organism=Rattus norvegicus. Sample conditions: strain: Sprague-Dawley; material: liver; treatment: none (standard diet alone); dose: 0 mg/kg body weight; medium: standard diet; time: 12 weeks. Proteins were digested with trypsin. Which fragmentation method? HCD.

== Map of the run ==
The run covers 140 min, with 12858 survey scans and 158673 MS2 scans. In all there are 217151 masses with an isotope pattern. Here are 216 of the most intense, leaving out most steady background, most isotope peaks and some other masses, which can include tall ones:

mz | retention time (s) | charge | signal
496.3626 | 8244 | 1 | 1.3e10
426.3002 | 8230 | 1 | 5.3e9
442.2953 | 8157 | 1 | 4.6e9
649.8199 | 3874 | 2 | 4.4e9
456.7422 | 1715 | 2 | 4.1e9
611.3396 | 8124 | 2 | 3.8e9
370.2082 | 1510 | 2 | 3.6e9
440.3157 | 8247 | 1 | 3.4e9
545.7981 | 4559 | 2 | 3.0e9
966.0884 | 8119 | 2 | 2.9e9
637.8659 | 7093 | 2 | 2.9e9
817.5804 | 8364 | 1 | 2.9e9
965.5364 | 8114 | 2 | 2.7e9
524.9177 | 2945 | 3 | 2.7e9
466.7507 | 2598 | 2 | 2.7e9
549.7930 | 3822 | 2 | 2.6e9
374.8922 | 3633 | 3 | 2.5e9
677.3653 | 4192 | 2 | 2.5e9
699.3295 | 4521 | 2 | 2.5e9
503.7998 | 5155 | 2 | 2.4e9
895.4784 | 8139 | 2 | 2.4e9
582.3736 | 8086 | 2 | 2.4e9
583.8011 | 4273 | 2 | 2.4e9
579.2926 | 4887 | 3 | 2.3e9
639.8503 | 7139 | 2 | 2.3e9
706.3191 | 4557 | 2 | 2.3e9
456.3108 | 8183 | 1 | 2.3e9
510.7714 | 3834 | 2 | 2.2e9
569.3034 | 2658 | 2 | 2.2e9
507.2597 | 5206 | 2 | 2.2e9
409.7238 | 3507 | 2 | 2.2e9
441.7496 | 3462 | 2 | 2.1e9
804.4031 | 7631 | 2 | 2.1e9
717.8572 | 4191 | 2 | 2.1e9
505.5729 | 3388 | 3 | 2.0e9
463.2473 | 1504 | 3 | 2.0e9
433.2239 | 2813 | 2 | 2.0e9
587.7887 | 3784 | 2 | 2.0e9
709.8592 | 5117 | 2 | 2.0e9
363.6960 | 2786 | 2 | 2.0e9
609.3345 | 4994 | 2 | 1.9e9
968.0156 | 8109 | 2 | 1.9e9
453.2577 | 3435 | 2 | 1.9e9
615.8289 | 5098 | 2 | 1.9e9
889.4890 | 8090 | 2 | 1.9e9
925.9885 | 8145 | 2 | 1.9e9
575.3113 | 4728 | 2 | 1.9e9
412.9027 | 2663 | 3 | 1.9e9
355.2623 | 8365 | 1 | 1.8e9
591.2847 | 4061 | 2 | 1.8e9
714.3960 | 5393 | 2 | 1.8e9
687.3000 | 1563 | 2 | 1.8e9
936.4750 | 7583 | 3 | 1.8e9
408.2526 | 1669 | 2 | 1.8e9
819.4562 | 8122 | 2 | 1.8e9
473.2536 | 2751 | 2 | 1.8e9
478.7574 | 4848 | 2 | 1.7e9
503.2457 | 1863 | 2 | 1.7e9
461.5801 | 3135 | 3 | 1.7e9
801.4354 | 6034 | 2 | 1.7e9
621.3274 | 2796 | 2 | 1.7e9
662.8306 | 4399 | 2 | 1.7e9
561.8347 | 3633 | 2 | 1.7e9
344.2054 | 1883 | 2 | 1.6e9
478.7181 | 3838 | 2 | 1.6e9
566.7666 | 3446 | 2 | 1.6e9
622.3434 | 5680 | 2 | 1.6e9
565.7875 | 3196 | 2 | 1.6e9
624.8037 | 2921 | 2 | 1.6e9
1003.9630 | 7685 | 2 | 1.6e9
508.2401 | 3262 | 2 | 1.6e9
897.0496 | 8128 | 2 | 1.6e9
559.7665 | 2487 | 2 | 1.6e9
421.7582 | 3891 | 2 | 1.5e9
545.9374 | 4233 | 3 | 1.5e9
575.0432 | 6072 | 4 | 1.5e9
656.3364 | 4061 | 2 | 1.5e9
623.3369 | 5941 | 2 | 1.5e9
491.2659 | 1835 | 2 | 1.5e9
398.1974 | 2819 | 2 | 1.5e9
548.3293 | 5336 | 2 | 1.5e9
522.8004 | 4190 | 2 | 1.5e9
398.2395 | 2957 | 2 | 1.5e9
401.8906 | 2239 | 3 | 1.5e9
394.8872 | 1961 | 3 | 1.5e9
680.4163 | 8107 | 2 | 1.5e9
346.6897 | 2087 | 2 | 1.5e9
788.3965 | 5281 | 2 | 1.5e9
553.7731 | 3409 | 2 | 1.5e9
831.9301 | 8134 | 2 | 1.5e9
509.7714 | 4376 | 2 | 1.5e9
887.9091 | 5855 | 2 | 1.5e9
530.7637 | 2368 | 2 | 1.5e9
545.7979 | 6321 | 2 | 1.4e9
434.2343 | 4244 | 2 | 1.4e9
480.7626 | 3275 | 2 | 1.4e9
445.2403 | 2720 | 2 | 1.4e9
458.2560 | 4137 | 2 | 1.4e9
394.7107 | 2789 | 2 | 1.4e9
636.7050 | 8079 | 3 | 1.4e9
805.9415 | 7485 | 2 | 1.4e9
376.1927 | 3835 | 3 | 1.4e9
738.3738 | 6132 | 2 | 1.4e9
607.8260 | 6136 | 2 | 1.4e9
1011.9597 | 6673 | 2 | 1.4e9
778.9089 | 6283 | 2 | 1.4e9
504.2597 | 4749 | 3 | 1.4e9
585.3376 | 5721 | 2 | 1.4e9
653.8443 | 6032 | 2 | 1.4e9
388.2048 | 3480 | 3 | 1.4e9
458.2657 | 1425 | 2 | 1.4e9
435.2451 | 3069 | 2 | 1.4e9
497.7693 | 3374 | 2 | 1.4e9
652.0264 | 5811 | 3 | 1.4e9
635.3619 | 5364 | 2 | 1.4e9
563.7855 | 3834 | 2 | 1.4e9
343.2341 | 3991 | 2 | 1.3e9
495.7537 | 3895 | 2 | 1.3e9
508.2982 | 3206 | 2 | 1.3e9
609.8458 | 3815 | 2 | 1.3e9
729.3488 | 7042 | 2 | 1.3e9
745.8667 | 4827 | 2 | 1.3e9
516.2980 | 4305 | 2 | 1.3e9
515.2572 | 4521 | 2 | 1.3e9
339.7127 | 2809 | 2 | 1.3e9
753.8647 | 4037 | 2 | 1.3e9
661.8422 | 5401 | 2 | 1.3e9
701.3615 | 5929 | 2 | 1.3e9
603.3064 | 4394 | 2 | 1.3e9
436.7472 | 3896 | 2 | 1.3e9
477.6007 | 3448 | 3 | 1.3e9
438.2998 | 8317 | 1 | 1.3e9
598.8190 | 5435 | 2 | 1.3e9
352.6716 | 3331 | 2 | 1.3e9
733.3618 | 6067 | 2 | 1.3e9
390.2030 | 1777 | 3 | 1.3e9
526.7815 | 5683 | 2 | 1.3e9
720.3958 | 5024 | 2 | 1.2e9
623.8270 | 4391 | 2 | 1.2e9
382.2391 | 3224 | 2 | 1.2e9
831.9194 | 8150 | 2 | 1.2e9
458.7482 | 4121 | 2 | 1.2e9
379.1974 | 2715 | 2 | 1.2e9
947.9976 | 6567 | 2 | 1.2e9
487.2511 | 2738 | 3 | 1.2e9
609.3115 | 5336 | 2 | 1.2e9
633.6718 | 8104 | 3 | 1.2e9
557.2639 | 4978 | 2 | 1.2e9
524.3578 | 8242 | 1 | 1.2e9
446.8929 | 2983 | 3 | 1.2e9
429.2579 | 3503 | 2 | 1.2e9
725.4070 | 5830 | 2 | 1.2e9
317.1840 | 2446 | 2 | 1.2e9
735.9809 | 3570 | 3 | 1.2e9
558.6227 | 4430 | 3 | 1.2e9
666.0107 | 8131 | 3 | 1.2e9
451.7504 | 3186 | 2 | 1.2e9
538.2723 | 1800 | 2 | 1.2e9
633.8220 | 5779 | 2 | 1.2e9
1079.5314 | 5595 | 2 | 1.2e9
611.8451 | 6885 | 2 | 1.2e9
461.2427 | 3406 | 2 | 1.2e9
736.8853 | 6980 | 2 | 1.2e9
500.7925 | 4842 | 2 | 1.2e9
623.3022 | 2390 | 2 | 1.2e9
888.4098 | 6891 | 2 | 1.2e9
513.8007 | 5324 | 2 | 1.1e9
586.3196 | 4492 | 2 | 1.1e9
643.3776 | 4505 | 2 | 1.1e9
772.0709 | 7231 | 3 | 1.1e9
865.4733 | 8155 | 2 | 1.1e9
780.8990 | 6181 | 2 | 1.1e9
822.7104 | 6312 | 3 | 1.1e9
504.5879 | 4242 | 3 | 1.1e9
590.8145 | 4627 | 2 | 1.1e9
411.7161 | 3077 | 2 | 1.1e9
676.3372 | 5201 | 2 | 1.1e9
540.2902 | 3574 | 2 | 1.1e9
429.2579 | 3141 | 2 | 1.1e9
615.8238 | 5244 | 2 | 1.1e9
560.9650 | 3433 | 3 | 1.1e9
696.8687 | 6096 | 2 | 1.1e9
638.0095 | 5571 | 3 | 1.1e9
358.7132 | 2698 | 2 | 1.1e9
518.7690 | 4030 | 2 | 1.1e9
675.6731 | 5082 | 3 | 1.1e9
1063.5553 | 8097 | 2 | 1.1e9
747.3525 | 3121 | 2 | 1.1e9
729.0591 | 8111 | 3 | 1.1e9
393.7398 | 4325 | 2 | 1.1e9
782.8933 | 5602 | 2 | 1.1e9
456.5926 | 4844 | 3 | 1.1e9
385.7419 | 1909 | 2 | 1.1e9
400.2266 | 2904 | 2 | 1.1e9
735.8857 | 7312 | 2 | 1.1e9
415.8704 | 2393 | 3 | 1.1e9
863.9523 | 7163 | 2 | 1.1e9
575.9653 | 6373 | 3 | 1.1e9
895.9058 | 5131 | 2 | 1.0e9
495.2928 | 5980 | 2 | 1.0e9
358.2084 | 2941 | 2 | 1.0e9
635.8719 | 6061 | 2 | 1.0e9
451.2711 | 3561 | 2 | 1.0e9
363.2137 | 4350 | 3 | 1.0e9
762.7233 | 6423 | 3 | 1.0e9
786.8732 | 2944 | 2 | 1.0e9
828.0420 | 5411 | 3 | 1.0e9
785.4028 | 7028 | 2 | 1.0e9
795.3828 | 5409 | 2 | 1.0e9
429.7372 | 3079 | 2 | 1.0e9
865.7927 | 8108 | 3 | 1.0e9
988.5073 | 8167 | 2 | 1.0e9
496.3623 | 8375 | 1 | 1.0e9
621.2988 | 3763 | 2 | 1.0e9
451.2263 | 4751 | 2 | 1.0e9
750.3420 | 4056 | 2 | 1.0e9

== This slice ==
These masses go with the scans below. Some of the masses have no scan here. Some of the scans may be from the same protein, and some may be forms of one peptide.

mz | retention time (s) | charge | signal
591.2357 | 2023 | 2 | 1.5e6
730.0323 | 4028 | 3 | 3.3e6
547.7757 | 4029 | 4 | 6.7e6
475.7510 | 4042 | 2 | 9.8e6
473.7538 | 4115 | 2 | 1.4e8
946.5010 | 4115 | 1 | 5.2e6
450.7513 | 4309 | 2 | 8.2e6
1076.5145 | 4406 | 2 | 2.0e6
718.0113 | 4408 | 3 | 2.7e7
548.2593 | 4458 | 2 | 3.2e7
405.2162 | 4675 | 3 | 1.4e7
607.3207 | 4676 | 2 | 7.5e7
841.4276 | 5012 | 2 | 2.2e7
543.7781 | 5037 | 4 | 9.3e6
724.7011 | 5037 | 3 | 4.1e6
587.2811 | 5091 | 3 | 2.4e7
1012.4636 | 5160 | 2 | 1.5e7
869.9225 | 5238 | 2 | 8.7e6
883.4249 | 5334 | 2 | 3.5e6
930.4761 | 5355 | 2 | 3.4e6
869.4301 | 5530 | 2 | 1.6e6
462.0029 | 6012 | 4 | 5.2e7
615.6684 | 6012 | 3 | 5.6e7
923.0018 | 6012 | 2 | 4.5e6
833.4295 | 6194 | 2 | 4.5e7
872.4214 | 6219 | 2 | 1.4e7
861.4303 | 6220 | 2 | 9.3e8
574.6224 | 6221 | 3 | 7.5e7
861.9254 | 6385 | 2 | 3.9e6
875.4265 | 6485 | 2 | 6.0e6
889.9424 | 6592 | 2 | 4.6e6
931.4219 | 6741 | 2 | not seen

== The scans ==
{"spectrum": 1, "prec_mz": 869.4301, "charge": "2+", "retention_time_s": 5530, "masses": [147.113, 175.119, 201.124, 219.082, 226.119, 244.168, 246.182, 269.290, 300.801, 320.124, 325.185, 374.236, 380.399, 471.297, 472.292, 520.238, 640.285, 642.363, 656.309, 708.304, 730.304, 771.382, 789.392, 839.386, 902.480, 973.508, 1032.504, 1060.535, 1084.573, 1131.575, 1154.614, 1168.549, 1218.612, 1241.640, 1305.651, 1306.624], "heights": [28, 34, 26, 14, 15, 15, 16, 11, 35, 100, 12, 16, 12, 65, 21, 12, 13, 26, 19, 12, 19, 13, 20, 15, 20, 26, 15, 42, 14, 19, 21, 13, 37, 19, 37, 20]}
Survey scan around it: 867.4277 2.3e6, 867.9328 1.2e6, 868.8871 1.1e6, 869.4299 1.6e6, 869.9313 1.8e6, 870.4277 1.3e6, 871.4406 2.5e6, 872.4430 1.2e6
Peak annotations: y1 (147.113) | internal-LS (201.124) | internal-PQ (226.119) | y2 (246.182) | b3 (320.124) | internal-PQV (325.185) | y3 (374.236) | y4 (471.297) | b5 (520.238) | y6 (642.363) | y7 (789.392) | y8 (902.480) | y9 (973.508) | b11-CH4SO (1032.504) | y10 (1060.535) | y11 (1131.575) | y12-CH4SO (1154.614) | y12 (1218.612) | y13-CH4SO (1241.640) | y13 (1305.651)
Leading candidate: FGDLSSASAIM[+15.9949]GNPQVK (confident, 99%)
Protein: Hemoglobin subunit beta-2 (P11517) (or a close relative)

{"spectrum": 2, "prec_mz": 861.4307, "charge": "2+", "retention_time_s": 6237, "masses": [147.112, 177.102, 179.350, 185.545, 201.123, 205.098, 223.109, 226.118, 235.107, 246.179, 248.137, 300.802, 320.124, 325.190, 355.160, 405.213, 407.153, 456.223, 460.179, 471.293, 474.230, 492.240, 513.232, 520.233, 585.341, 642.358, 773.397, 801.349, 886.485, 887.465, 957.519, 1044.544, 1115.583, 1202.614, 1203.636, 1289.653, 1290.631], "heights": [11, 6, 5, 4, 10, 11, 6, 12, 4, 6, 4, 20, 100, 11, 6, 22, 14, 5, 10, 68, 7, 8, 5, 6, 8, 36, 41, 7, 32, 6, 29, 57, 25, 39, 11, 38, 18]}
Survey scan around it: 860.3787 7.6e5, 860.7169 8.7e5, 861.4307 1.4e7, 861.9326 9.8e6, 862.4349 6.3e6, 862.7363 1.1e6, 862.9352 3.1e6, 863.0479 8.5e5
Relative to scan 1, this peptide measures about 16.00 Da lighter. The peaks in common include scan 1's b3, b5, y1, y2, y4 and y6. Shifted by that mass: that scan's y7 to 773.397, y8 to 886.485, y9 to 957.519, y10 to 1044.544, y11 to 1115.583.
Peak annotations: y1 (147.112) | a2 (177.102) | internal-LS (201.123) | b2 (205.098) | internal-PQ (226.118) | y2 (246.179) | b3 (320.124) | internal-PQV (325.190) | y4 (471.293) | b5 (520.233) | y5 (585.341) | y6 (642.358) | y7 (773.397) | y8 (886.485) | y9 (957.519) | y10 (1044.544) | y11 (1115.583) | y12 (1202.614) | y13 (1289.653)
Leading candidate: FGDLSSASAIMGNPQVK (confident, 99%)
Protein: Hemoglobin subunit beta-2 (P11517) (or a close relative)

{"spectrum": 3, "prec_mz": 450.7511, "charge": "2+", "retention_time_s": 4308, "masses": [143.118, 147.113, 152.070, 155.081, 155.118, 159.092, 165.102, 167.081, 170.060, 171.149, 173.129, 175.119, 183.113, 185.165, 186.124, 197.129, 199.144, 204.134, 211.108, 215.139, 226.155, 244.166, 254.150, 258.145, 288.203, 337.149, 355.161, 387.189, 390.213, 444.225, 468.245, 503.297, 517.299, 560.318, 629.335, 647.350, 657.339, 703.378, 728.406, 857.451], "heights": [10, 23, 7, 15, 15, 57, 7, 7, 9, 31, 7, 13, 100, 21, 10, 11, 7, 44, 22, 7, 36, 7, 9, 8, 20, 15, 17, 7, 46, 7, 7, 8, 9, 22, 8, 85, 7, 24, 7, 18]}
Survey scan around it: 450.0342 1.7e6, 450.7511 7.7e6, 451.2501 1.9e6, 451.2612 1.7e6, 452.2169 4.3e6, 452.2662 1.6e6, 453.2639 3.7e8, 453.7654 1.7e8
Peak annotations: y1 (147.113) | b2 (155.081) | internal-T[-18.0106]V-CO (155.118) | immonium W (159.092) | internal-T[-18.0106]V-H2O (165.102) | internal-T[-18.0106]V (183.113) | y2-H2O (186.124) | y2 (204.134) | a3 (226.155) | b3 (254.150) | internal-SGL (258.145) | y3 (390.213) | internal-SGLW (444.225) | y4 (503.297) | y5 (560.318) | y6-H2O (629.335) | y6 (647.350) | y7-H2O (728.406)
Leading candidate: AT[-18.0106]VSGLWGK (fairly confident, 85%); alternatively something else (doubtful, 15%)
Protein: Hemoglobin subunit beta-2 (P11517) (or a close relative)

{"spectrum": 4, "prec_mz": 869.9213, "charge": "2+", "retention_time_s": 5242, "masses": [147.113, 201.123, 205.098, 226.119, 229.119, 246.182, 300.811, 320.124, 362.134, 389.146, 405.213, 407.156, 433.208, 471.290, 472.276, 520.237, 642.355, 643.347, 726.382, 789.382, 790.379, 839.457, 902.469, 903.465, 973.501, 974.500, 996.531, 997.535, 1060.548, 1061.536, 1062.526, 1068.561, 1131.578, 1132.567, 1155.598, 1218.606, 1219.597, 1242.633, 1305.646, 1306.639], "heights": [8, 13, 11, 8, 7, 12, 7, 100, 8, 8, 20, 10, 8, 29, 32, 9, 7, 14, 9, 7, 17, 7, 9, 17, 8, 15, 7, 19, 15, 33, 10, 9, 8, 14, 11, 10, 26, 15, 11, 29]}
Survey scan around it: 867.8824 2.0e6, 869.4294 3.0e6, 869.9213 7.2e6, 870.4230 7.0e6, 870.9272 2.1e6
Compared with scan 1, this peptide measures about 0.98 Da heavier. The peaks in common include that scan's b3, b5, y1, y2 and y4. Moved by the same mass: scan 1's y6 to 643.347, y7 to 790.379, y8 to 903.465, y9 to 974.500, y10 to 1061.536.
Peak annotations: y1 (147.113) | internal-LS (201.123) | b2 (205.098) | internal-PQ (226.119) | internal-DL (229.119) | y2 (246.182) | b3 (320.124) | a4 (405.213) | b4 (433.208) | y4 (471.290) | b5 (520.237) | y6 (643.347) | y7-CH4SO (726.382) | y7 (790.379) | y8 (903.465) | y9 (974.500) | y10-CH4SO (997.535) | y10 (1061.536) | y11 (1132.567) | y12-CH4SO (1155.598) | y12 (1219.597) | y13-CH4SO (1242.633) | y13 (1306.639)
Leading candidate: FGDLSSASAIM[+15.9949]GN[+0.9840]PQVK (leaning, 65%); alternatively FGDLSSASAIM[+15.9949]GNPQ[+0.9840]VK (doubtful, 35%)
Protein: Hemoglobin subunit beta-2 (P11517) (or a close relative)

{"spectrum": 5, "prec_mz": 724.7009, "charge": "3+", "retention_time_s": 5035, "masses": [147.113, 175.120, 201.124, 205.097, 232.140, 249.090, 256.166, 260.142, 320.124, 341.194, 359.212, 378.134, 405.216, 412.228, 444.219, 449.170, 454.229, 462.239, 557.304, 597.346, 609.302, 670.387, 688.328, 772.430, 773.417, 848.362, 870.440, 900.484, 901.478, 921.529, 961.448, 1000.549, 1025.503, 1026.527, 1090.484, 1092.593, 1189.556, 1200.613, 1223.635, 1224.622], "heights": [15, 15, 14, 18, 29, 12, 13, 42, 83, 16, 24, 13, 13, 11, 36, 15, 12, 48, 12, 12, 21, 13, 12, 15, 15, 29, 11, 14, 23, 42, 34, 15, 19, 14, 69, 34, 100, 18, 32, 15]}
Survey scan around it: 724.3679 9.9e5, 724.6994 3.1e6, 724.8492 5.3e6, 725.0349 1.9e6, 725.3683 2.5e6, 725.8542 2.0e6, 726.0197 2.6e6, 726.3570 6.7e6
Compared with scan 2, this peptide measures about 450.23 Da heavier. Shared peaks include scan 2's b2, b3 and y1. Moved by the same mass: that scan's y4 to 921.529 (y8 here), y6 to 1092.593 (y10 here), y7 to 1223.635 (y11 here).
Peak annotations: y1 (147.113) | b2 (205.097) | b3 (320.124) | y3 (341.194) | y4 (412.228) | y5 (597.346) | y17(2+) (870.440) | y8 (921.529) | y10 (1092.593) | y11 (1223.635)
Leading candidate: FGDLSSASAIMGNPQVK[+57.0215]AHGK (fairly confident, 90%)
Protein: Hemoglobin subunit beta-2 (P11517) (or a close relative)

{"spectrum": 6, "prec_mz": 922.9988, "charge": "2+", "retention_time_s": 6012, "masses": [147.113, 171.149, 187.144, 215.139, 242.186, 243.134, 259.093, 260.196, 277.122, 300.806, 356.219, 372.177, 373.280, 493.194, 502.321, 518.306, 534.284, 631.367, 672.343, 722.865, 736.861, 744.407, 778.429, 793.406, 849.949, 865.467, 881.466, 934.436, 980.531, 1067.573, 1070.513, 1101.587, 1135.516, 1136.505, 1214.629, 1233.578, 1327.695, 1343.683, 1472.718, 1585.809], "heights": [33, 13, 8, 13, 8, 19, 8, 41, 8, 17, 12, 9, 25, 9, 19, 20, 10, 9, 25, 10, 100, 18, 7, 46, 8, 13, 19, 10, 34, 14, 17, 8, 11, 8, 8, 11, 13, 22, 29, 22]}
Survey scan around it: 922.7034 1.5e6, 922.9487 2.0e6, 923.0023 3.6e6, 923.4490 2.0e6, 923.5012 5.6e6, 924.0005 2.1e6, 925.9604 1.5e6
Peak annotations: y1 (147.113) | a2 (171.149) | internal-EL-CO (215.139) | y2-H2O (242.186) | internal-EL (243.134) | internal-EE (259.093) | y2 (260.196) | internal-ELL (356.219) | internal-EEL (372.177) | y3 (373.280) | internal-SFEE (493.194) | y4 (502.321) | b4 (518.306) | b9(2+) (534.284) | y5 (631.367) | b11(2+) (672.343) | b12(2+) (736.861) | b6 (744.407) | y6 (778.429) | b13(2+) (793.406) | b14(2+) (849.949) | y7 (865.467) | b7 (881.466) | b8 (980.531) | b9 (1067.573) | y9 (1101.587) | b10 (1214.629) | y11 (1327.695) | b11 (1343.683) | b12 (1472.718) | b13 (1585.809)
Leading candidate: VVYRPEHVSFEELLK (confident, 99%)
Protein: Mitochondrial peptide methionine sulfoxide reductase (Msra, Q923M1)

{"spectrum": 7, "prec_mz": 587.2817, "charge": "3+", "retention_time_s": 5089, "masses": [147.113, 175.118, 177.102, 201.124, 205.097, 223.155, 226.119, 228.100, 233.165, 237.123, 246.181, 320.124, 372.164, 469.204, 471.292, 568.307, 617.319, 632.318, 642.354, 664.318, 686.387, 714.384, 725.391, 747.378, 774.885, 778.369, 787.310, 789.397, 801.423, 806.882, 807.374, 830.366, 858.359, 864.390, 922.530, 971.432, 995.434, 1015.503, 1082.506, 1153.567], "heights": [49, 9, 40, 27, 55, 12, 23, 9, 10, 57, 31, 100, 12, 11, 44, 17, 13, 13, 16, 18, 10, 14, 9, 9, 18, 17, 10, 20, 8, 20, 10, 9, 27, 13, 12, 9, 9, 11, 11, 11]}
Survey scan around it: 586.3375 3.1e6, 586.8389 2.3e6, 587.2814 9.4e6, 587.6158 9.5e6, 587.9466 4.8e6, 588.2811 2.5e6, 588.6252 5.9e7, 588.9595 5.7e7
Peak annotations: none
Leading candidate: no peptide assigned

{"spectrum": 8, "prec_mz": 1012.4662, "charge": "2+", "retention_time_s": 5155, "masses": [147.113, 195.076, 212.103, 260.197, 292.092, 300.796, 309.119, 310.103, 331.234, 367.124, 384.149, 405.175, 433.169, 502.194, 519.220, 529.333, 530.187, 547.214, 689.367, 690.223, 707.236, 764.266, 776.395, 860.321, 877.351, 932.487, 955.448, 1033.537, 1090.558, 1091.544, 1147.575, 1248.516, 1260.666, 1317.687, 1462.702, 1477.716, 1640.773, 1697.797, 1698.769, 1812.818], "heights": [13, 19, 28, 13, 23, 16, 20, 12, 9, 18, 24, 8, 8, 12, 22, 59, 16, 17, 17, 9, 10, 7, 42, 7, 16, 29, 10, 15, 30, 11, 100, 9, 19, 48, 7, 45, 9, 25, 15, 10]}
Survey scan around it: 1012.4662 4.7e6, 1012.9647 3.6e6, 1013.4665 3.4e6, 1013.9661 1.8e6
Peak annotations: y1 (147.113) | b2-NH3 (195.076) | b2 (212.103) | y2 (260.197) | b3-H2O (309.119) | b3-NH3 (310.103) | y3 (331.234) | b4-NH3 (367.124) | b4 (384.149) | internal-PDGY (433.169) | a5 (519.220) | y5 (529.333) | b5-NH3 (530.187) | b5 (547.214) | y6 (689.367) | b6-NH3 (690.223) | b6 (707.236) | b7 (764.266) | y7 (776.395) | b8-NH3 (860.321) | b8 (877.351) | y9 (932.487) | y19(2+) (955.448) | y10 (1033.537) | y11 (1090.558) | y12 (1147.575) | b13 (1248.516) | y13 (1260.666) | y14 (1317.687) | y15 (1477.716) | y16 (1640.773) | y17 (1697.797) | y18 (1812.818)
Leading candidate: NPDGYC[+57.0215]GLGGTGVSC[+57.0215]PTAIK (confident, 99%)
Protein: Mitochondrial peptide methionine sulfoxide reductase (Msra, Q923M1)

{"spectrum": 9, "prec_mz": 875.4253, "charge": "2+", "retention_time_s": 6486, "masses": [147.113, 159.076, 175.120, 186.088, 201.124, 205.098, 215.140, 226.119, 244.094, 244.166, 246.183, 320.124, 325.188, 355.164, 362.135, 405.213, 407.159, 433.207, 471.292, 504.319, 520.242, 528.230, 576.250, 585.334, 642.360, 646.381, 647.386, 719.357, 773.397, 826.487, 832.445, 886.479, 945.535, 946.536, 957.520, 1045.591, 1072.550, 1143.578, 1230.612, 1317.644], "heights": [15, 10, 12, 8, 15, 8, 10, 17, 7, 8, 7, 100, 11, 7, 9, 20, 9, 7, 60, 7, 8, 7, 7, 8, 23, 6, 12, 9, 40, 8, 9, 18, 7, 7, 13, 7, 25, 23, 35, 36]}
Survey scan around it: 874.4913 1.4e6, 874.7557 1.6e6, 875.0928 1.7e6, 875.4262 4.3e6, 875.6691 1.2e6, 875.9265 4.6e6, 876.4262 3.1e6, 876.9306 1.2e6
Compared with scan 2, the neutral mass is about 27.99 Da heavier. Shared peaks include that scan's y1, y2, y4, y5, y6, y7, y8 and y9. Shifted by that mass: that scan's y10 to 1072.550, y11 to 1143.578, y12 to 1230.612, y13 to 1317.644.
Peak annotations: y1 (147.113) | internal-SA (159.076) | internal-LS (201.124) | b2 (205.098) | internal-PQ (226.119) | y2 (246.183) | b3 (320.124) | internal-PQV (325.188) | a4 (405.213) | b4 (433.207) | y4 (471.292) | b5 (520.242) | y5 (585.334) | y6 (642.360) | y7 (773.397) | y8 (886.479) | y9 (957.520) | y10 (1072.550) | y11 (1143.578) | y12 (1230.612) | y13 (1317.644)
Leading candidate: FGDLSSAS[+27.9949]AIMGNPQVK (fairly confident, 90%)
Protein: Hemoglobin subunit beta-2 (P11517) (or a close relative)

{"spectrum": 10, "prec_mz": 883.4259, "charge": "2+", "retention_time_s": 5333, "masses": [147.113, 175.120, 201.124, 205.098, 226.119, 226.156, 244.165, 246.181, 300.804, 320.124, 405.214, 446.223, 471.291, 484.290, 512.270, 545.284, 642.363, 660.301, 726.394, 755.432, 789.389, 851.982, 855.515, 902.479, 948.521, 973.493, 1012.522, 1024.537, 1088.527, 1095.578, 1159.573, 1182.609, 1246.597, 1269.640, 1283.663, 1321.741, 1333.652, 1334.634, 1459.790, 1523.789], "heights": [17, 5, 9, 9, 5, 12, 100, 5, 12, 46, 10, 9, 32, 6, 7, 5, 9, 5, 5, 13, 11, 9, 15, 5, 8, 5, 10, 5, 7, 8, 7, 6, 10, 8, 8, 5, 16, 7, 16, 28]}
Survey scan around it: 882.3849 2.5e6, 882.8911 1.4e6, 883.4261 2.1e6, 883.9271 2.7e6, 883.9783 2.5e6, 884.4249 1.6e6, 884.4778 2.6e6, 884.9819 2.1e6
Relative to scan 9, this peptide measures about 16.00 Da heavier. Recurring here: that scan's b2, b3, y1, y2, y4 and y6. Moved by the same mass: that scan's y7 to 789.389, y8 to 902.479, y10 to 1088.527, y11 to 1159.573, y12 to 1246.597.
Peak annotations: y1 (147.113) | b2 (205.098) | y2 (246.181) | b3 (320.124) | y4 (471.291) | y6 (642.363) | b7-H2O (660.301) | y7 (789.389) | y8 (902.479) | y10-CH4SO (1024.537) | y10 (1088.527) | y11-CH4SO (1095.578) | y11 (1159.573) | y12-CH4SO (1182.609) | y12 (1246.597) | y13-CH4SO (1269.640) | y13 (1333.652)
Leading candidate: FGDLSSAS[+27.9949]AIM[+15.9949]GNPQVK (fairly confident, 90%)
Protein: Hemoglobin subunit beta-2 (P11517) (or a close relative)

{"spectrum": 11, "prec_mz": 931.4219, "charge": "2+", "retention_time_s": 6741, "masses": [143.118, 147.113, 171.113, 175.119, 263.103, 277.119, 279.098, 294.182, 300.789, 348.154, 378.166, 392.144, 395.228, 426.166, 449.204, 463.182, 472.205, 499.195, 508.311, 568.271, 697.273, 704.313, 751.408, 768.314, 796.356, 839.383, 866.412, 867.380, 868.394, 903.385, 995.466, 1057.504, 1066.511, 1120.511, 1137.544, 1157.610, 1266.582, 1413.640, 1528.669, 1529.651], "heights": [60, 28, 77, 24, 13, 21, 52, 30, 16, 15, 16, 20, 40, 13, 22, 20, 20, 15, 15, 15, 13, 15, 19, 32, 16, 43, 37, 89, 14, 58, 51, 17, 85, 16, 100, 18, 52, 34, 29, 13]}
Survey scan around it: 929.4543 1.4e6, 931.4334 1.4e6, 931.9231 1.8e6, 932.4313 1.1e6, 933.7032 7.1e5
Peak annotations: a2 (143.118) | y1 (147.113) | b2 (171.113) | internal-DF (263.103) | internal-FE (277.119) | internal-YD (279.098) | y2 (294.182) | internal-FEA (348.154) | internal-VYD (378.166) | internal-DFE (392.144) | y3 (395.228) | internal-YDF (426.166) | b4 (449.204) | internal-DFEA (463.182) | internal-DNEL (472.205) | y4 (508.311) | y6 (751.408) | b7 (796.356) | y7 (866.412) | b8 (867.380) | y8 (995.466) | y9 (1066.511) | y10-NH3 (1120.511) | y10 (1137.544) | y11 (1266.582) | y12 (1413.640) | y13 (1528.669)
Leading candidate: AVYDFEAAEDNELTFK (fairly confident, 90%)
Protein: a variant or close relative of Signal transducing adapter molecule 2 (Stam2, Q5XHY7)

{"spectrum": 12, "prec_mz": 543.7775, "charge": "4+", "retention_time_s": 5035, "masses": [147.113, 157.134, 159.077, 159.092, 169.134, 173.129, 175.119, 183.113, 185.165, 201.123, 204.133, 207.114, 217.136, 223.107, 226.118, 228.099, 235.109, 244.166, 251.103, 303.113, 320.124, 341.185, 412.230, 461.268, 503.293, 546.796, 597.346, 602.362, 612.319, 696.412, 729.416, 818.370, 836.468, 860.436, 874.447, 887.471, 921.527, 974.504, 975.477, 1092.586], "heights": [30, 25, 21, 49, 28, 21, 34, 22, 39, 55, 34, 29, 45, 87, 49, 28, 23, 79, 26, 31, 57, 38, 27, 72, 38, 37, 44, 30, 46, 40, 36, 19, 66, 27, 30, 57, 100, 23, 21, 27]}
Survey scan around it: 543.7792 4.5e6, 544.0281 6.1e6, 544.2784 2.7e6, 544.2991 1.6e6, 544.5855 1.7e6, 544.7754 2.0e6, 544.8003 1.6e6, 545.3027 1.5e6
Peak annotations: y1 (147.113) | y2 (204.133) | internal-MGN (303.113) | b3 (320.124) | y4 (412.230) | y8(2+) (461.268) | y10(2+) (546.796) | y5 (597.346) | y11(2+) (612.319) | y6 (696.412) | b9-H2O (818.370) | y8 (921.527) | y10 (1092.586)
Leading candidate: FGDLSSASAIMGNPQVK[+57.0215]AHGK (doubtful, 35%); alternatively something else (leaning, 65%)
Protein: Hemoglobin subunit beta-2 (P11517) (or a close relative), if the peptide is right

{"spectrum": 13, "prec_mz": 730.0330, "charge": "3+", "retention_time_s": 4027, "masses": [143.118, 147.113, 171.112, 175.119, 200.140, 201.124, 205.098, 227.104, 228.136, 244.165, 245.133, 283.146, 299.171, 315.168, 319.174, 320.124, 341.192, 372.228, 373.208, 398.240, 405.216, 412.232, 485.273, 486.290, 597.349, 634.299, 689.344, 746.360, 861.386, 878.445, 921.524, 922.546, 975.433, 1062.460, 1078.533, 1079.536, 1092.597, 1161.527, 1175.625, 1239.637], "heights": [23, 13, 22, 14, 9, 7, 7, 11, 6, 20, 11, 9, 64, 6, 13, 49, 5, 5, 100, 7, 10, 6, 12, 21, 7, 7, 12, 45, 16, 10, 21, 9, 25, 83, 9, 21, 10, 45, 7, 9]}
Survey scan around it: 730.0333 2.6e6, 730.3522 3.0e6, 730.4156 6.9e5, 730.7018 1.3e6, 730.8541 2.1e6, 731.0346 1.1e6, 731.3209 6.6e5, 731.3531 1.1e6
Compared with scan 5, this peptide measures about 16.00 Da heavier. The peaks in common include that scan's b2, b3, y1, y3, y4, y5, y8 and y10. Shifted by that mass, divided by the ion's charge: scan 5's y11 to 1239.637, y17(2+) to 878.445.
Peak annotations: y1 (147.113) | b2 (205.098) | y5(2+) (299.171) | b3 (320.124) | y3 (341.192) | y4 (412.232) | y5 (597.349) | y17(2+) (878.445) | y8 (921.524) | y10 (1092.597) | y11-CH4SO (1175.625) | y11 (1239.637)
Leading candidate: FGDLSSASAIM[+15.9949]GNPQVK[+57.0215]AHGK (fairly confident, 90%)
Protein: Hemoglobin subunit beta-2 (P11517) (or a close relative)

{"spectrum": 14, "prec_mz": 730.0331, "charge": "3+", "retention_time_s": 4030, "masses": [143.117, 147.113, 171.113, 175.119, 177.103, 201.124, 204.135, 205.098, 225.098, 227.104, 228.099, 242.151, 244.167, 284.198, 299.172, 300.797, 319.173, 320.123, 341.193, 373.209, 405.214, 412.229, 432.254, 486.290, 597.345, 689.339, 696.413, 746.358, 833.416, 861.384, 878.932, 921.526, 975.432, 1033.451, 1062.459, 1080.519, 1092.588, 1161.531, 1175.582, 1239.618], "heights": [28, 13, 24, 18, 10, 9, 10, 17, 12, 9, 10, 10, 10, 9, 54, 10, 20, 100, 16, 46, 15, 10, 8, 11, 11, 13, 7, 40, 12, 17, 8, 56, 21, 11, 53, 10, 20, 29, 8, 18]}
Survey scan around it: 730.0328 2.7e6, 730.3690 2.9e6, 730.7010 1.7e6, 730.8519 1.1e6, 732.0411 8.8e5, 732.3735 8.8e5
The same precursor as scan 13 and at about the same time. Recurring here: scan 13's b3, y1, y3, y4, y5, y8, y10 and y11.
Peak annotations: y1 (147.113) | a2 (177.103) | internal-LS (201.124) | y2 (204.135) | b2 (205.098) | b3 (320.123) | y3 (341.193) | y4 (412.229) | y5 (597.345) | y6 (696.413) | y8 (921.526) | y10 (1092.588) | y11 (1239.618)
Leading candidate: FGDLSSASAIM[+15.9949]GNPQVK[+57.0215]AHGK (fairly confident, 90%)
Protein: Hemoglobin subunit beta-2 (P11517) (or a close relative)

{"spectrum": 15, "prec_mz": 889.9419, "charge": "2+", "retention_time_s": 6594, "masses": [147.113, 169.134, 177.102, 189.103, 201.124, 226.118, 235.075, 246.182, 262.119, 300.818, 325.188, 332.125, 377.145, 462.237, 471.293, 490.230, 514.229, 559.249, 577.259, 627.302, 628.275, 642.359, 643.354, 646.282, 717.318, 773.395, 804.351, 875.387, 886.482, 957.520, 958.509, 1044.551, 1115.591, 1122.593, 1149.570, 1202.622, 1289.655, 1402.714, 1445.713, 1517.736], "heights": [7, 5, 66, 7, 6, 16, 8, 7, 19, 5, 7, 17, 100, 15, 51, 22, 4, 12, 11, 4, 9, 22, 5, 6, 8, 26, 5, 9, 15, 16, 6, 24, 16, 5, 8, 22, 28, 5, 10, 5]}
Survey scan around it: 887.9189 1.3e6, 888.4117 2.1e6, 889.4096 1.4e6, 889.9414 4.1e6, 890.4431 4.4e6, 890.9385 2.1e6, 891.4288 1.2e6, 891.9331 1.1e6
Relative to scan 2, the neutral mass is about 57.02 Da heavier. Shared peaks include that scan's y6, y7, y8, y9, y10, y11, y12 and y13. Shifted by that mass: scan 2's b2 to 262.119, b3 to 377.145, b5 to 577.259.
Peak annotations: y1 (147.113) | a1 (177.102) | internal-LS (201.124) | internal-PQ (226.118) | y2 (246.182) | b2 (262.119) | internal-PQV (325.188) | b3 (377.145) | a4 (462.237) | y4 (471.293) | b4 (490.230) | b5-H2O (559.249) | b5 (577.259) | y6 (642.359) | b6-H2O (646.282) | b7-H2O (717.318) | y7 (773.395) | b8-H2O (804.351) | b9-H2O (875.387) | y8 (886.482) | y9 (957.520) | y10 (1044.551) | y11 (1115.591) | y12 (1202.622) | y13 (1289.655)
Leading candidate: [+57.0215]-FGDLSSASAIMGNPQVK (leaning, 70%); alternatively something else (doubtful, 30%)
Protein: Hemoglobin subunit beta-2 (P11517) (or a close relative), if the peptide is right

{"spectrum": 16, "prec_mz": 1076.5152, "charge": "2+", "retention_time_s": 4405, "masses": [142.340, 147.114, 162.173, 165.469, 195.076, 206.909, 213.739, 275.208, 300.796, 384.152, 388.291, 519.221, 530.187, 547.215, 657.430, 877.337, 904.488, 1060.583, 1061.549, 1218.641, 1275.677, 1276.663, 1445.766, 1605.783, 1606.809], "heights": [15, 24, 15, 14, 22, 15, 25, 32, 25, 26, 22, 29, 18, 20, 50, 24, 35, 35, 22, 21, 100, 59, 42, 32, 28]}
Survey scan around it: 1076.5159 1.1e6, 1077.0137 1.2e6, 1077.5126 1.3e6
Compared with scan 8, the neutral mass is about 128.10 Da heavier. The peaks in common include that scan's b4, b5, b8 and y1. Shifted by that mass: scan 8's y2 to 388.291 (y3 here), y5 to 657.430 (y6 here), y7 to 904.488 (y8 here), y9 to 1060.583 (y10 here), y11 to 1218.641 (y12 here).
Peak annotations: y1 (147.114) | b2-NH3 (195.076) | y2 (275.208) | b4 (384.152) | y3 (388.291) | a5 (519.221) | b5-NH3 (530.187) | b5 (547.215) | y6 (657.430) | b8 (877.337) | y8 (904.488) | y10 (1060.583) | y12 (1218.641) | y13 (1275.677) | y15 (1445.766) | y16 (1605.783)
Leading candidate: NPDGYC[+57.0215]GLGGTGVSC[+57.0215]PTAIKK (confident, 99%)
Protein: Mitochondrial peptide methionine sulfoxide reductase (Msra, Q923M1)

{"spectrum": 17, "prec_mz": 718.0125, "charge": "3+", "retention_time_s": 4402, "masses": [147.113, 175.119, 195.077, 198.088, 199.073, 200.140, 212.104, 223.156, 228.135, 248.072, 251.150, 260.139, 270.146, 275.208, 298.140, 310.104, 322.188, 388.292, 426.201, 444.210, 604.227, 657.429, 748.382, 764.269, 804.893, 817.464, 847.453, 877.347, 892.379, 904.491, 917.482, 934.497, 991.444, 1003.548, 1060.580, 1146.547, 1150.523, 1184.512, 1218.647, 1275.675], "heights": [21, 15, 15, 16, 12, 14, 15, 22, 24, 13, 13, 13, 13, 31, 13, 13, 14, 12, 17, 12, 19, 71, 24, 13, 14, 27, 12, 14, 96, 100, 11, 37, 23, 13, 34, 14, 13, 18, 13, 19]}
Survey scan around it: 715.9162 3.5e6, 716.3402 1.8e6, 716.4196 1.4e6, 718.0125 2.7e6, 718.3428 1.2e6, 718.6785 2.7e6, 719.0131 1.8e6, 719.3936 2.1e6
Same neutral mass as scan 16, in a different charge state and at about the same time. Shared peaks include scan 16's y1, y2, y3, y6, y8, y10, y12 and y13.
Peak annotations: y1 (147.113) | b2-NH3 (195.077) | b2 (212.104) | internal-GLG (228.135) | internal-SC[+57.0215] (248.072) | internal-PTA (270.146) | y2 (275.208) | b3-NH3 (310.104) | y3 (388.292) | y6 (657.429) | b7 (764.269) | y7 (817.464) | b8 (877.347) | y8 (904.491) | y9 (1003.548) | y10 (1060.580) | y12 (1218.647) | y13 (1275.675)
Leading candidate: NPDGYC[+57.0215]GLGGTGVSC[+57.0215]PTAIKK (confident, 99%)
Protein: Mitochondrial peptide methionine sulfoxide reductase (Msra, Q923M1)

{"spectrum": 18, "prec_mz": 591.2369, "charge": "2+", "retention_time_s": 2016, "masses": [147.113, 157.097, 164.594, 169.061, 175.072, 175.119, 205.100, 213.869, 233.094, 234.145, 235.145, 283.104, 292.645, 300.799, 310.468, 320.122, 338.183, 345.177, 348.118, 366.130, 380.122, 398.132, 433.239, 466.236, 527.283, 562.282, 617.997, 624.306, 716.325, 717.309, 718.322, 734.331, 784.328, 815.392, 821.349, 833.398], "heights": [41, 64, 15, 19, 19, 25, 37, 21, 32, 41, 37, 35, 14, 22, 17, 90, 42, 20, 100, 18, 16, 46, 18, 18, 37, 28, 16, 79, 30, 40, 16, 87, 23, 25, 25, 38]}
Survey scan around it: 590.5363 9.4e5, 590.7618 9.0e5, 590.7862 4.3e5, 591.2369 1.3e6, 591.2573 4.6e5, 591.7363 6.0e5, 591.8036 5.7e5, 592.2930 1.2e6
Peak annotations: b2 (169.061) | y1 (175.119) | b3 (283.104) | y2 (338.183) | b4-H2O (380.122) | b4 (398.132) | y3 (466.236) | y5 (624.306) | y6 (784.328)
Leading candidate: [-17.0265]-QGNDC[+57.0215]GTQYR (confident, 99%)
Protein: Mitochondrial peptide methionine sulfoxide reductase (Msra, Q923M1)

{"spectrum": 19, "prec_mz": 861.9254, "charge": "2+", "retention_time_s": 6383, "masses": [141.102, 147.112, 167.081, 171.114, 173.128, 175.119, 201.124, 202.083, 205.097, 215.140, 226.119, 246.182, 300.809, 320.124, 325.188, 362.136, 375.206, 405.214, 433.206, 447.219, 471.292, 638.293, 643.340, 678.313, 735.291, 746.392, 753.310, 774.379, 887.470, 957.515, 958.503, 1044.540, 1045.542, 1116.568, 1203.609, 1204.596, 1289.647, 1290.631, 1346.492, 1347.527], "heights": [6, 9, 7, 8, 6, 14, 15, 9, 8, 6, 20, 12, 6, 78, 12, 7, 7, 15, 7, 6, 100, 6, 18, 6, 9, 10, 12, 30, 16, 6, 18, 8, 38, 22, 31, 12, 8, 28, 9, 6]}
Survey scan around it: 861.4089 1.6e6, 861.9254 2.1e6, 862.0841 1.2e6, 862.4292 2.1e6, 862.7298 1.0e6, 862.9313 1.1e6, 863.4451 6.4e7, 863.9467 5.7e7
Compared with scan 2, this peptide measures about 0.99 Da heavier. The peaks in common include that scan's b2, b3, y1, y2 and y4. Shifted by that mass: scan 2's y6 to 643.340, y7 to 774.379, y8 to 887.470, y9 to 958.503, y10 to 1045.542.
Peak annotations: y1 (147.112) | internal-LS-CO (173.128) | internal-LS (201.124) | b2 (205.097) | internal-PQ (226.119) | y2 (246.182) | b3 (320.124) | internal-PQV (325.188) | a4 (405.214) | b4 (433.206) | y4 (471.292) | y6 (643.340) | b7 (678.313) | y7 (774.379) | y8 (887.470) | y9 (958.503) | y10 (1045.542) | y11 (1116.568) | y12 (1203.609) | y13 (1290.631)
Leading candidate: FGDLSSASAIMGN[+0.9840]PQVK (confident, 98%)
Protein: Hemoglobin subunit beta-2 (P11517) (or a close relative)

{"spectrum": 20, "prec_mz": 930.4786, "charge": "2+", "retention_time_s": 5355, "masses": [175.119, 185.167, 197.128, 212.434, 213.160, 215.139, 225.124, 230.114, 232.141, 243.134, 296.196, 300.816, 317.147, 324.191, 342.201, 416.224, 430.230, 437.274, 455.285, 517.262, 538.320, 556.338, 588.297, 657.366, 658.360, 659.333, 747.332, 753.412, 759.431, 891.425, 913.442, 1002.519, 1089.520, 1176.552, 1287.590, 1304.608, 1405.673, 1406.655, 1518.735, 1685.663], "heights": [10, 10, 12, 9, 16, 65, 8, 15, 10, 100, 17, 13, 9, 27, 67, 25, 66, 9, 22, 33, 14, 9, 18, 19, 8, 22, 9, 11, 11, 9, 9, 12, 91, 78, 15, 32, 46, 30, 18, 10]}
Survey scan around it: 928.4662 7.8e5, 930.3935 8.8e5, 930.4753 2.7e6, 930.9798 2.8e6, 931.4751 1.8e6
Peak annotations: internal-IV (213.160) | a2 (215.139) | b2-H2O (225.124) | internal-TQ (230.114) | b2 (243.134) | internal-TQS (317.147) | b3-H2O (324.191) | b3 (342.201) | y4 (430.230) | b4-H2O (437.274) | b4 (455.285) | y5 (517.262) | b5-H2O (538.320) | b5 (556.338) | y6 (588.297) | y7 (659.333) | b7-H2O (753.412) | y9 (891.425) | y11 (1089.520) | y12 (1176.552) | y13-NH3 (1287.590) | y13 (1304.608) | y14 (1405.673) | y15 (1518.735)
Leading candidate: EIVLTQSPTTMAASPGEK (confident, 99%)
Protein: RCG64263 (rCG_64263, A6KN01)

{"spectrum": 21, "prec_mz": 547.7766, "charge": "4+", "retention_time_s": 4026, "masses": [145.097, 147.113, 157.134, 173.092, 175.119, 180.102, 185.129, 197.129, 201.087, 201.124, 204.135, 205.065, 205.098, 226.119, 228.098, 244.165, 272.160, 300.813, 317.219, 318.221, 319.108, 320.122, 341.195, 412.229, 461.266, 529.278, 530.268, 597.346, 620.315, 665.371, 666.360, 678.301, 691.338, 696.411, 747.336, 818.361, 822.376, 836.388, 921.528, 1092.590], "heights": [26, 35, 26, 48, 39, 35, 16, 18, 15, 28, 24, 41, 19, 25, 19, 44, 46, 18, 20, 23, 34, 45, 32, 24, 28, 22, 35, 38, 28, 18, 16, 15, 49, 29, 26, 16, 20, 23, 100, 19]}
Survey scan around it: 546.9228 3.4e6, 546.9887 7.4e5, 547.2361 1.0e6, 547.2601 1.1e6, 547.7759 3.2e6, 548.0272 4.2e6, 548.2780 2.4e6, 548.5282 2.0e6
The same neutral mass as scan 13, at another charge and at about the same time. Shared peaks include that scan's b2, b3, y1, y3, y4, y5, y8 and y10.
Peak annotations: y1 (147.113) | internal-AI-CO (157.134) | internal-AI (185.129) | internal-LS (201.124) | y2 (204.135) | internal-M[+15.9949]G (205.065) | b2 (205.098) | internal-PQ (226.119) | internal-SAI (272.160) | internal-M[+15.9949]GN (319.108) | b3 (320.122) | y3 (341.195) | y4 (412.229) | y8(2+) (461.266) | y5 (597.346) | y11(2+) (620.315) | b7 (678.301) | y6 (696.411) | b8-H2O (747.336) | b9-H2O (818.361) | b9 (836.388) | y8 (921.528) | y10 (1092.590)
Leading candidate: FGDLSSASAIM[+15.9949]GNPQVK[+57.0215]AHGK (fairly confident, 90%)
Protein: Hemoglobin subunit beta-2 (P11517) (or a close relative)

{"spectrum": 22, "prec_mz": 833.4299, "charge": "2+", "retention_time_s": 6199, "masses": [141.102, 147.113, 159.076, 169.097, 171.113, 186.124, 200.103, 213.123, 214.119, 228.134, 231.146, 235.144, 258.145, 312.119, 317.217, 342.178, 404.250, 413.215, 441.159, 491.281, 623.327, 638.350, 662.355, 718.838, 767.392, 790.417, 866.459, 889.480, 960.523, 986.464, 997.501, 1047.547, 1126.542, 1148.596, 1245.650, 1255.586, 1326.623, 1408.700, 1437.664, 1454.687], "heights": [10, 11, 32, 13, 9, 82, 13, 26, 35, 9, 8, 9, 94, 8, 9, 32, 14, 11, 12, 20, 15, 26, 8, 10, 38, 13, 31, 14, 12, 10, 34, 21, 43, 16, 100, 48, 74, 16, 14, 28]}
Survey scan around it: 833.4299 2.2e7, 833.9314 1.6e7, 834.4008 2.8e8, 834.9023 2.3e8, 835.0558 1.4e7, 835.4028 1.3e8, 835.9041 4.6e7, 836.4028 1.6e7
Peak annotations: y1 (147.113) | b2 (159.076) | b3 (258.145) | y12(2+) (623.327) | y6 (662.355) | y7 (790.417) | y8 (889.480) | y9 (960.523) | y10 (1047.547) | y11 (1148.596) | y12 (1245.650) | y13 (1408.700)
Leading candidate: SAVYPTSAVQMEAALK (confident, 99%)
Protein: Mitochondrial peptide methionine sulfoxide reductase (Msra, Q923M1)
Likely interfering peptide: NVQAEEMVEFSSGLK (2+, m/z 834.40): b2 (214.119) | y3 (317.217) | b3 (342.178) | y4 (404.250) | b4 (413.215) | y5 (491.281) | y6 (638.350) | y7 (767.392) | y8 (866.459) | y9 (997.501) | y10 (1126.542) | y11 (1255.586) | y12 (1326.623) | y13 (1454.687)

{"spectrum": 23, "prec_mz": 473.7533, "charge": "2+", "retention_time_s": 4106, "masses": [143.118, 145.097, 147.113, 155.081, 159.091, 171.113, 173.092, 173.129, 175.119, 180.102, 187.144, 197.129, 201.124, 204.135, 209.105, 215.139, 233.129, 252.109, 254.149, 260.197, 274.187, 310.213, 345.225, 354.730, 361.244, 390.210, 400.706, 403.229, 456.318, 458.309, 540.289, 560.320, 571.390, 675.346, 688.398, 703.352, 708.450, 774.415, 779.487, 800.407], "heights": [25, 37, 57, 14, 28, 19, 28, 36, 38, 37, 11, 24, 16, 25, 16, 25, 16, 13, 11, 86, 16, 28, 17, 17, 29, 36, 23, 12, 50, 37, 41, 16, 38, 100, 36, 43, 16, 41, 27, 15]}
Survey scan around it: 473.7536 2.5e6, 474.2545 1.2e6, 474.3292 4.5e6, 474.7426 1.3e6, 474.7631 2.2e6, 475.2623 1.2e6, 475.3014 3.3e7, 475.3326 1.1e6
Relative to scan 3, this peptide measures about 46.00 Da heavier. Shared peaks include scan 3's y1, y2, y3 and y5.
Peak annotations: a2 (145.097) | y1 (147.113) | b2-H2O (155.081) | immonium W (159.091) | b2 (173.092) | y2 (204.135) | b3-H2O (254.149) | y3 (390.210) | y5 (560.320) | y6 (675.346) | y7 (774.415)
Leading candidate: ATVS[+27.9949]GLWGK (fairly confident, 90%)
Protein: Hemoglobin subunit beta-2 (P11517) (or a close relative)

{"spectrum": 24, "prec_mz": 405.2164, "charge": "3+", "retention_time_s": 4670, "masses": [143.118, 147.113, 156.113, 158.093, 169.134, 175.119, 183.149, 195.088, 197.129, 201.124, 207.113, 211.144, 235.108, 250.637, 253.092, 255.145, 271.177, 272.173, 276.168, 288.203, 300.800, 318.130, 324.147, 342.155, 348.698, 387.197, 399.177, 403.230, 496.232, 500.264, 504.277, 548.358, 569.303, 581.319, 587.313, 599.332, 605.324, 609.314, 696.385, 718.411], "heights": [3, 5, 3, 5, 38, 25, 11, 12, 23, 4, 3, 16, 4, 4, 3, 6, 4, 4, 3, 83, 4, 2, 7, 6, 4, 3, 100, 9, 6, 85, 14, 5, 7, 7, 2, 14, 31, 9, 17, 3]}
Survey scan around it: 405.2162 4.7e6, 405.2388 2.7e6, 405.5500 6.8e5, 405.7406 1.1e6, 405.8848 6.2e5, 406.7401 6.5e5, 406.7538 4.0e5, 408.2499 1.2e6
Peak annotations: y1-NH3 (158.093) | y1 (175.119) | internal-PI-CO (183.149) | b2 (195.088) | internal-PI (211.144) | y2-NH3 (271.177) | y2 (288.203) | internal-TTD (318.130) | b3-H2O (324.147) | b3 (342.155) | b4 (399.177) | y3 (403.230) | b5 (496.232) | y4 (504.277) | a6 (581.319) | y5-H2O (587.313) | y5 (605.324) | b6 (609.314) | y6 (718.411)
Leading candidate: HGFGPITTDIR (confident, 99%)
Protein: Mitochondrial peptide methionine sulfoxide reductase (Msra, Q923M1)

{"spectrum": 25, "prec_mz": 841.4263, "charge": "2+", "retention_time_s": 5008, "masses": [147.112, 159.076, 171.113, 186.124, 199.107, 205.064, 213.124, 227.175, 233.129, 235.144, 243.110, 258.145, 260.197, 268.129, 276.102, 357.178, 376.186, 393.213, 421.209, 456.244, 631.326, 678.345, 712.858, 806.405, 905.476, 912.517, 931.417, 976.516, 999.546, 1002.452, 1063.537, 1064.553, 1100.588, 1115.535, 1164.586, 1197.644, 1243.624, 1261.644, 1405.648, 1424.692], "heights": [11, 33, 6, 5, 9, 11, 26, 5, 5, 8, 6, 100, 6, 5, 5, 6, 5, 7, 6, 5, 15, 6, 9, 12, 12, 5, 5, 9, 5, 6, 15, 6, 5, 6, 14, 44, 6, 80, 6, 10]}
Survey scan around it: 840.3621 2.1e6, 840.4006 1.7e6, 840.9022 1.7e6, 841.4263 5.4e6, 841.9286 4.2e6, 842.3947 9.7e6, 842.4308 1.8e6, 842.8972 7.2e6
Against scan 22, the neutral mass is about 15.99 Da heavier. The peaks in common include scan 22's b2, b3 and y1. Moved by the same mass: scan 22's y6 to 678.345, y7 to 806.405, y8 to 905.476, y9 to 976.516, y10 to 1063.537.
Peak annotations: y1 (147.112) | b2 (159.076) | internal-AV (171.113) | internal-PT (199.107) | b3 (258.145) | y2 (260.197) | internal-QM[+15.9949] (276.102) | internal-PTSA (357.178) | a4 (393.213) | b4 (421.209) | internal-PTSAV (456.244) | y12(2+) (631.326) | y6 (678.345) | y13(2+) (712.858) | y7 (806.405) | y8 (905.476) | y9-CH4SO (912.517) | y9 (976.516) | y10-CH4SO (999.546) | y10 (1063.537) | y11-CH4SO (1100.588) | y11 (1164.586) | y12-CH4SO (1197.644) | y12-H2O (1243.624) | y12 (1261.644) | y13 (1424.692)
Leading candidate: SAVYPTSAVQM[+15.9949]EAALK (confident, 99%)
Protein: Mitochondrial peptide methionine sulfoxide reductase (Msra, Q923M1)

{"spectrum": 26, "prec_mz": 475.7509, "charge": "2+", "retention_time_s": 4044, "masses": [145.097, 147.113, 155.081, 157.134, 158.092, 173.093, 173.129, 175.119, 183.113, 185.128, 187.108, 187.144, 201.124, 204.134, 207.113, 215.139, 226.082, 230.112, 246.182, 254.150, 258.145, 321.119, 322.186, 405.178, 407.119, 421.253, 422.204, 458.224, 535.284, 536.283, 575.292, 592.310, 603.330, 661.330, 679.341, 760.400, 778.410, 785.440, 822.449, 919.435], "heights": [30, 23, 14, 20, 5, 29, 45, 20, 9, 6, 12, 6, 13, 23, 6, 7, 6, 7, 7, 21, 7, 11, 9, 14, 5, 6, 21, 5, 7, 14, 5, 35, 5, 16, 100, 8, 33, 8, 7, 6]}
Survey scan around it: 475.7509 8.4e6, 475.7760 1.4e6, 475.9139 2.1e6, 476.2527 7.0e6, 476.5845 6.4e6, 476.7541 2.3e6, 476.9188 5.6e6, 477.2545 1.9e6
Relative to scan 23, the neutral mass is about 4.00 Da heavier. Shared peaks include scan 23's b2, y1 and y2. Moved by the same mass: that scan's y6 to 679.341, y7 to 778.410.
Peak annotations: a2 (145.097) | y1 (147.113) | b2-H2O (155.081) | b2 (173.093) | internal-TV-CO (173.129) | internal-TV-H2O (183.113) | y2-NH3 (187.108) | internal-TV (201.124) | y2 (204.134) | b3-H2O (254.150) | internal-SGL (258.145) | y3-NH3 (405.178) | y3 (422.204) | y4 (535.284) | y5 (592.310) | y6-H2O (661.330) | y6 (679.341) | y7-H2O (760.400) | y7 (778.410)
Leading candidate: ATVSGLW[+31.9898]GK (fairly confident, 90%)
Protein: Hemoglobin subunit beta-2 (P11517) (or a close relative)

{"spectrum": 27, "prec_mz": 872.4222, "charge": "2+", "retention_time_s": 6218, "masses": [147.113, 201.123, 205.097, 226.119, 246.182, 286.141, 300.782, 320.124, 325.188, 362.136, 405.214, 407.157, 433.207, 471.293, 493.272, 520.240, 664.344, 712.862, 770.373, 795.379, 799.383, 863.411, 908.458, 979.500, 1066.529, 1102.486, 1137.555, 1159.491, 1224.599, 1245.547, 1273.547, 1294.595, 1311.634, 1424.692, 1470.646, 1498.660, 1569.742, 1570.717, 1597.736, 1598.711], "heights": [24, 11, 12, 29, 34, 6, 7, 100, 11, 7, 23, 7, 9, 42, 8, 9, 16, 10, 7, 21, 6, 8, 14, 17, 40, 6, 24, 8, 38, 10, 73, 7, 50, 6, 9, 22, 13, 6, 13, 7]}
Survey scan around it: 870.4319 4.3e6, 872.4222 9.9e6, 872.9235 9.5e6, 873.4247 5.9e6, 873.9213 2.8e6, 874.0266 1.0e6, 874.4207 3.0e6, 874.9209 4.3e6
Peak annotations: none
Leading candidate: no peptide assigned

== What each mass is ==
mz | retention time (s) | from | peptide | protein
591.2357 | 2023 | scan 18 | [-17.0265]-QGNDC[+57.0215]GTQYR | Msra
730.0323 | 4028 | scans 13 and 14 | FGDLSSASAIM[+15.9949]GNPQVK[+57.0215]AHGK | Hemoglobin subunit beta-2 (P11517) (or a close relative)
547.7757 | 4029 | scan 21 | FGDLSSASAIM[+15.9949]GNPQVK[+57.0215]AHGK | Hemoglobin subunit beta-2 (P11517) (or a close relative)
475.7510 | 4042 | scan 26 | ATVSGLW[+31.9898]GK | Hemoglobin subunit beta-2 (P11517) (or a close relative)
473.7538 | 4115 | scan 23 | ATVS[+27.9949]GLWGK | Hemoglobin subunit beta-2 (P11517) (or a close relative)
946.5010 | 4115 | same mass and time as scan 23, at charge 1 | ATVS[+27.9949]GLWGK | Hemoglobin subunit beta-2 (P11517) (or a close relative)
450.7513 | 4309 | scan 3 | AT[-18.0106]VSGLWGK | Hemoglobin subunit beta-2 (P11517) (or a close relative)
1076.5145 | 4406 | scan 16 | NPDGYC[+57.0215]GLGGTGVSC[+57.0215]PTAIKK | Msra
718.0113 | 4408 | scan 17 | NPDGYC[+57.0215]GLGGTGVSC[+57.0215]PTAIKK | Msra
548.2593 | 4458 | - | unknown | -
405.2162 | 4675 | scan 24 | HGFGPITTDIR | Msra
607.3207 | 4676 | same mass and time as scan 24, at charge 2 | HGFGPITTDIR | Msra
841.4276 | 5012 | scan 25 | SAVYPTSAVQM[+15.9949]EAALK | Msra
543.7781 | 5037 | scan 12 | FGDLSSASAIMGNPQVK[+57.0215]AHGK (only a guess) | Hemoglobin subunit beta-2 (P11517) (or a close relative), if the peptide is right
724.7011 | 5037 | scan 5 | FGDLSSASAIMGNPQVK[+57.0215]AHGK | Hemoglobin subunit beta-2 (P11517) (or a close relative)
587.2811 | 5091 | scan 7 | unknown | -
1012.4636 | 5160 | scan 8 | NPDGYC[+57.0215]GLGGTGVSC[+57.0215]PTAIK | Msra
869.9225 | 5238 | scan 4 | FGDLSSASAIM[+15.9949]GN[+0.9840]PQVK (site uncertain) | Hemoglobin subunit beta-2 (P11517) (or a close relative)
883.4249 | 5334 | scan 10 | FGDLSSAS[+27.9949]AIM[+15.9949]GNPQVK | Hemoglobin subunit beta-2 (P11517) (or a close relative)
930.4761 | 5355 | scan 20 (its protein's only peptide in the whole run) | EIVLTQSPTTMAASPGEK | RCG64263 (A6KN01) (rests on one peptide)
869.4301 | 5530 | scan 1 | FGDLSSASAIM[+15.9949]GNPQVK | Hemoglobin subunit beta-2 (P11517) (or a close relative)
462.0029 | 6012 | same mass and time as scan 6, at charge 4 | VVYRPEHVSFEELLK | Msra
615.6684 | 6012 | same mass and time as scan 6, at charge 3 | VVYRPEHVSFEELLK | Msra
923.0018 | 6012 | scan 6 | VVYRPEHVSFEELLK | Msra
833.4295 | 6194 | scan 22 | SAVYPTSAVQMEAALK | Msra
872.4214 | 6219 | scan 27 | unknown | -
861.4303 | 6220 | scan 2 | FGDLSSASAIMGNPQVK | Hemoglobin subunit beta-2 (P11517) (or a close relative)
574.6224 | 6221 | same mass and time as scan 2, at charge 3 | FGDLSSASAIMGNPQVK | Hemoglobin subunit beta-2 (P11517) (or a close relative)
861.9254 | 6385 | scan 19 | FGDLSSASAIMGN[+0.9840]PQVK | Hemoglobin subunit beta-2 (P11517) (or a close relative)
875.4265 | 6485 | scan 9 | FGDLSSAS[+27.9949]AIMGNPQVK | Hemoglobin subunit beta-2 (P11517) (or a close relative)
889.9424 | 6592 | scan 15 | [+57.0215]-FGDLSSASAIMGNPQVK (uncertain) | Hemoglobin subunit beta-2 (P11517) (or a close relative), if the peptide is right
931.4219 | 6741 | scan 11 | AVYDFEAAEDNELTFK | a variant or close relative of Stam2

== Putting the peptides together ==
- Scans 1, 2, 3, 4, 5, 9, 10, 13, 14, 19, 21, 23 and 26: 3 peptides of Hemoglobin subunit beta-2 (P11517). These scans cover residues 10-18 and 46-66 of its 147 residues. Scans 12 and 15 may belong here too.
- Scans 6, 8, 16, 17, 18, 22, 24 and 25: 6 peptides of Mitochondrial peptide methionine sulfoxide reductase (Msra, Q923M1). These scans cover residues 119-133, 147-172, 184-194 and 213-233 of its 233 residues.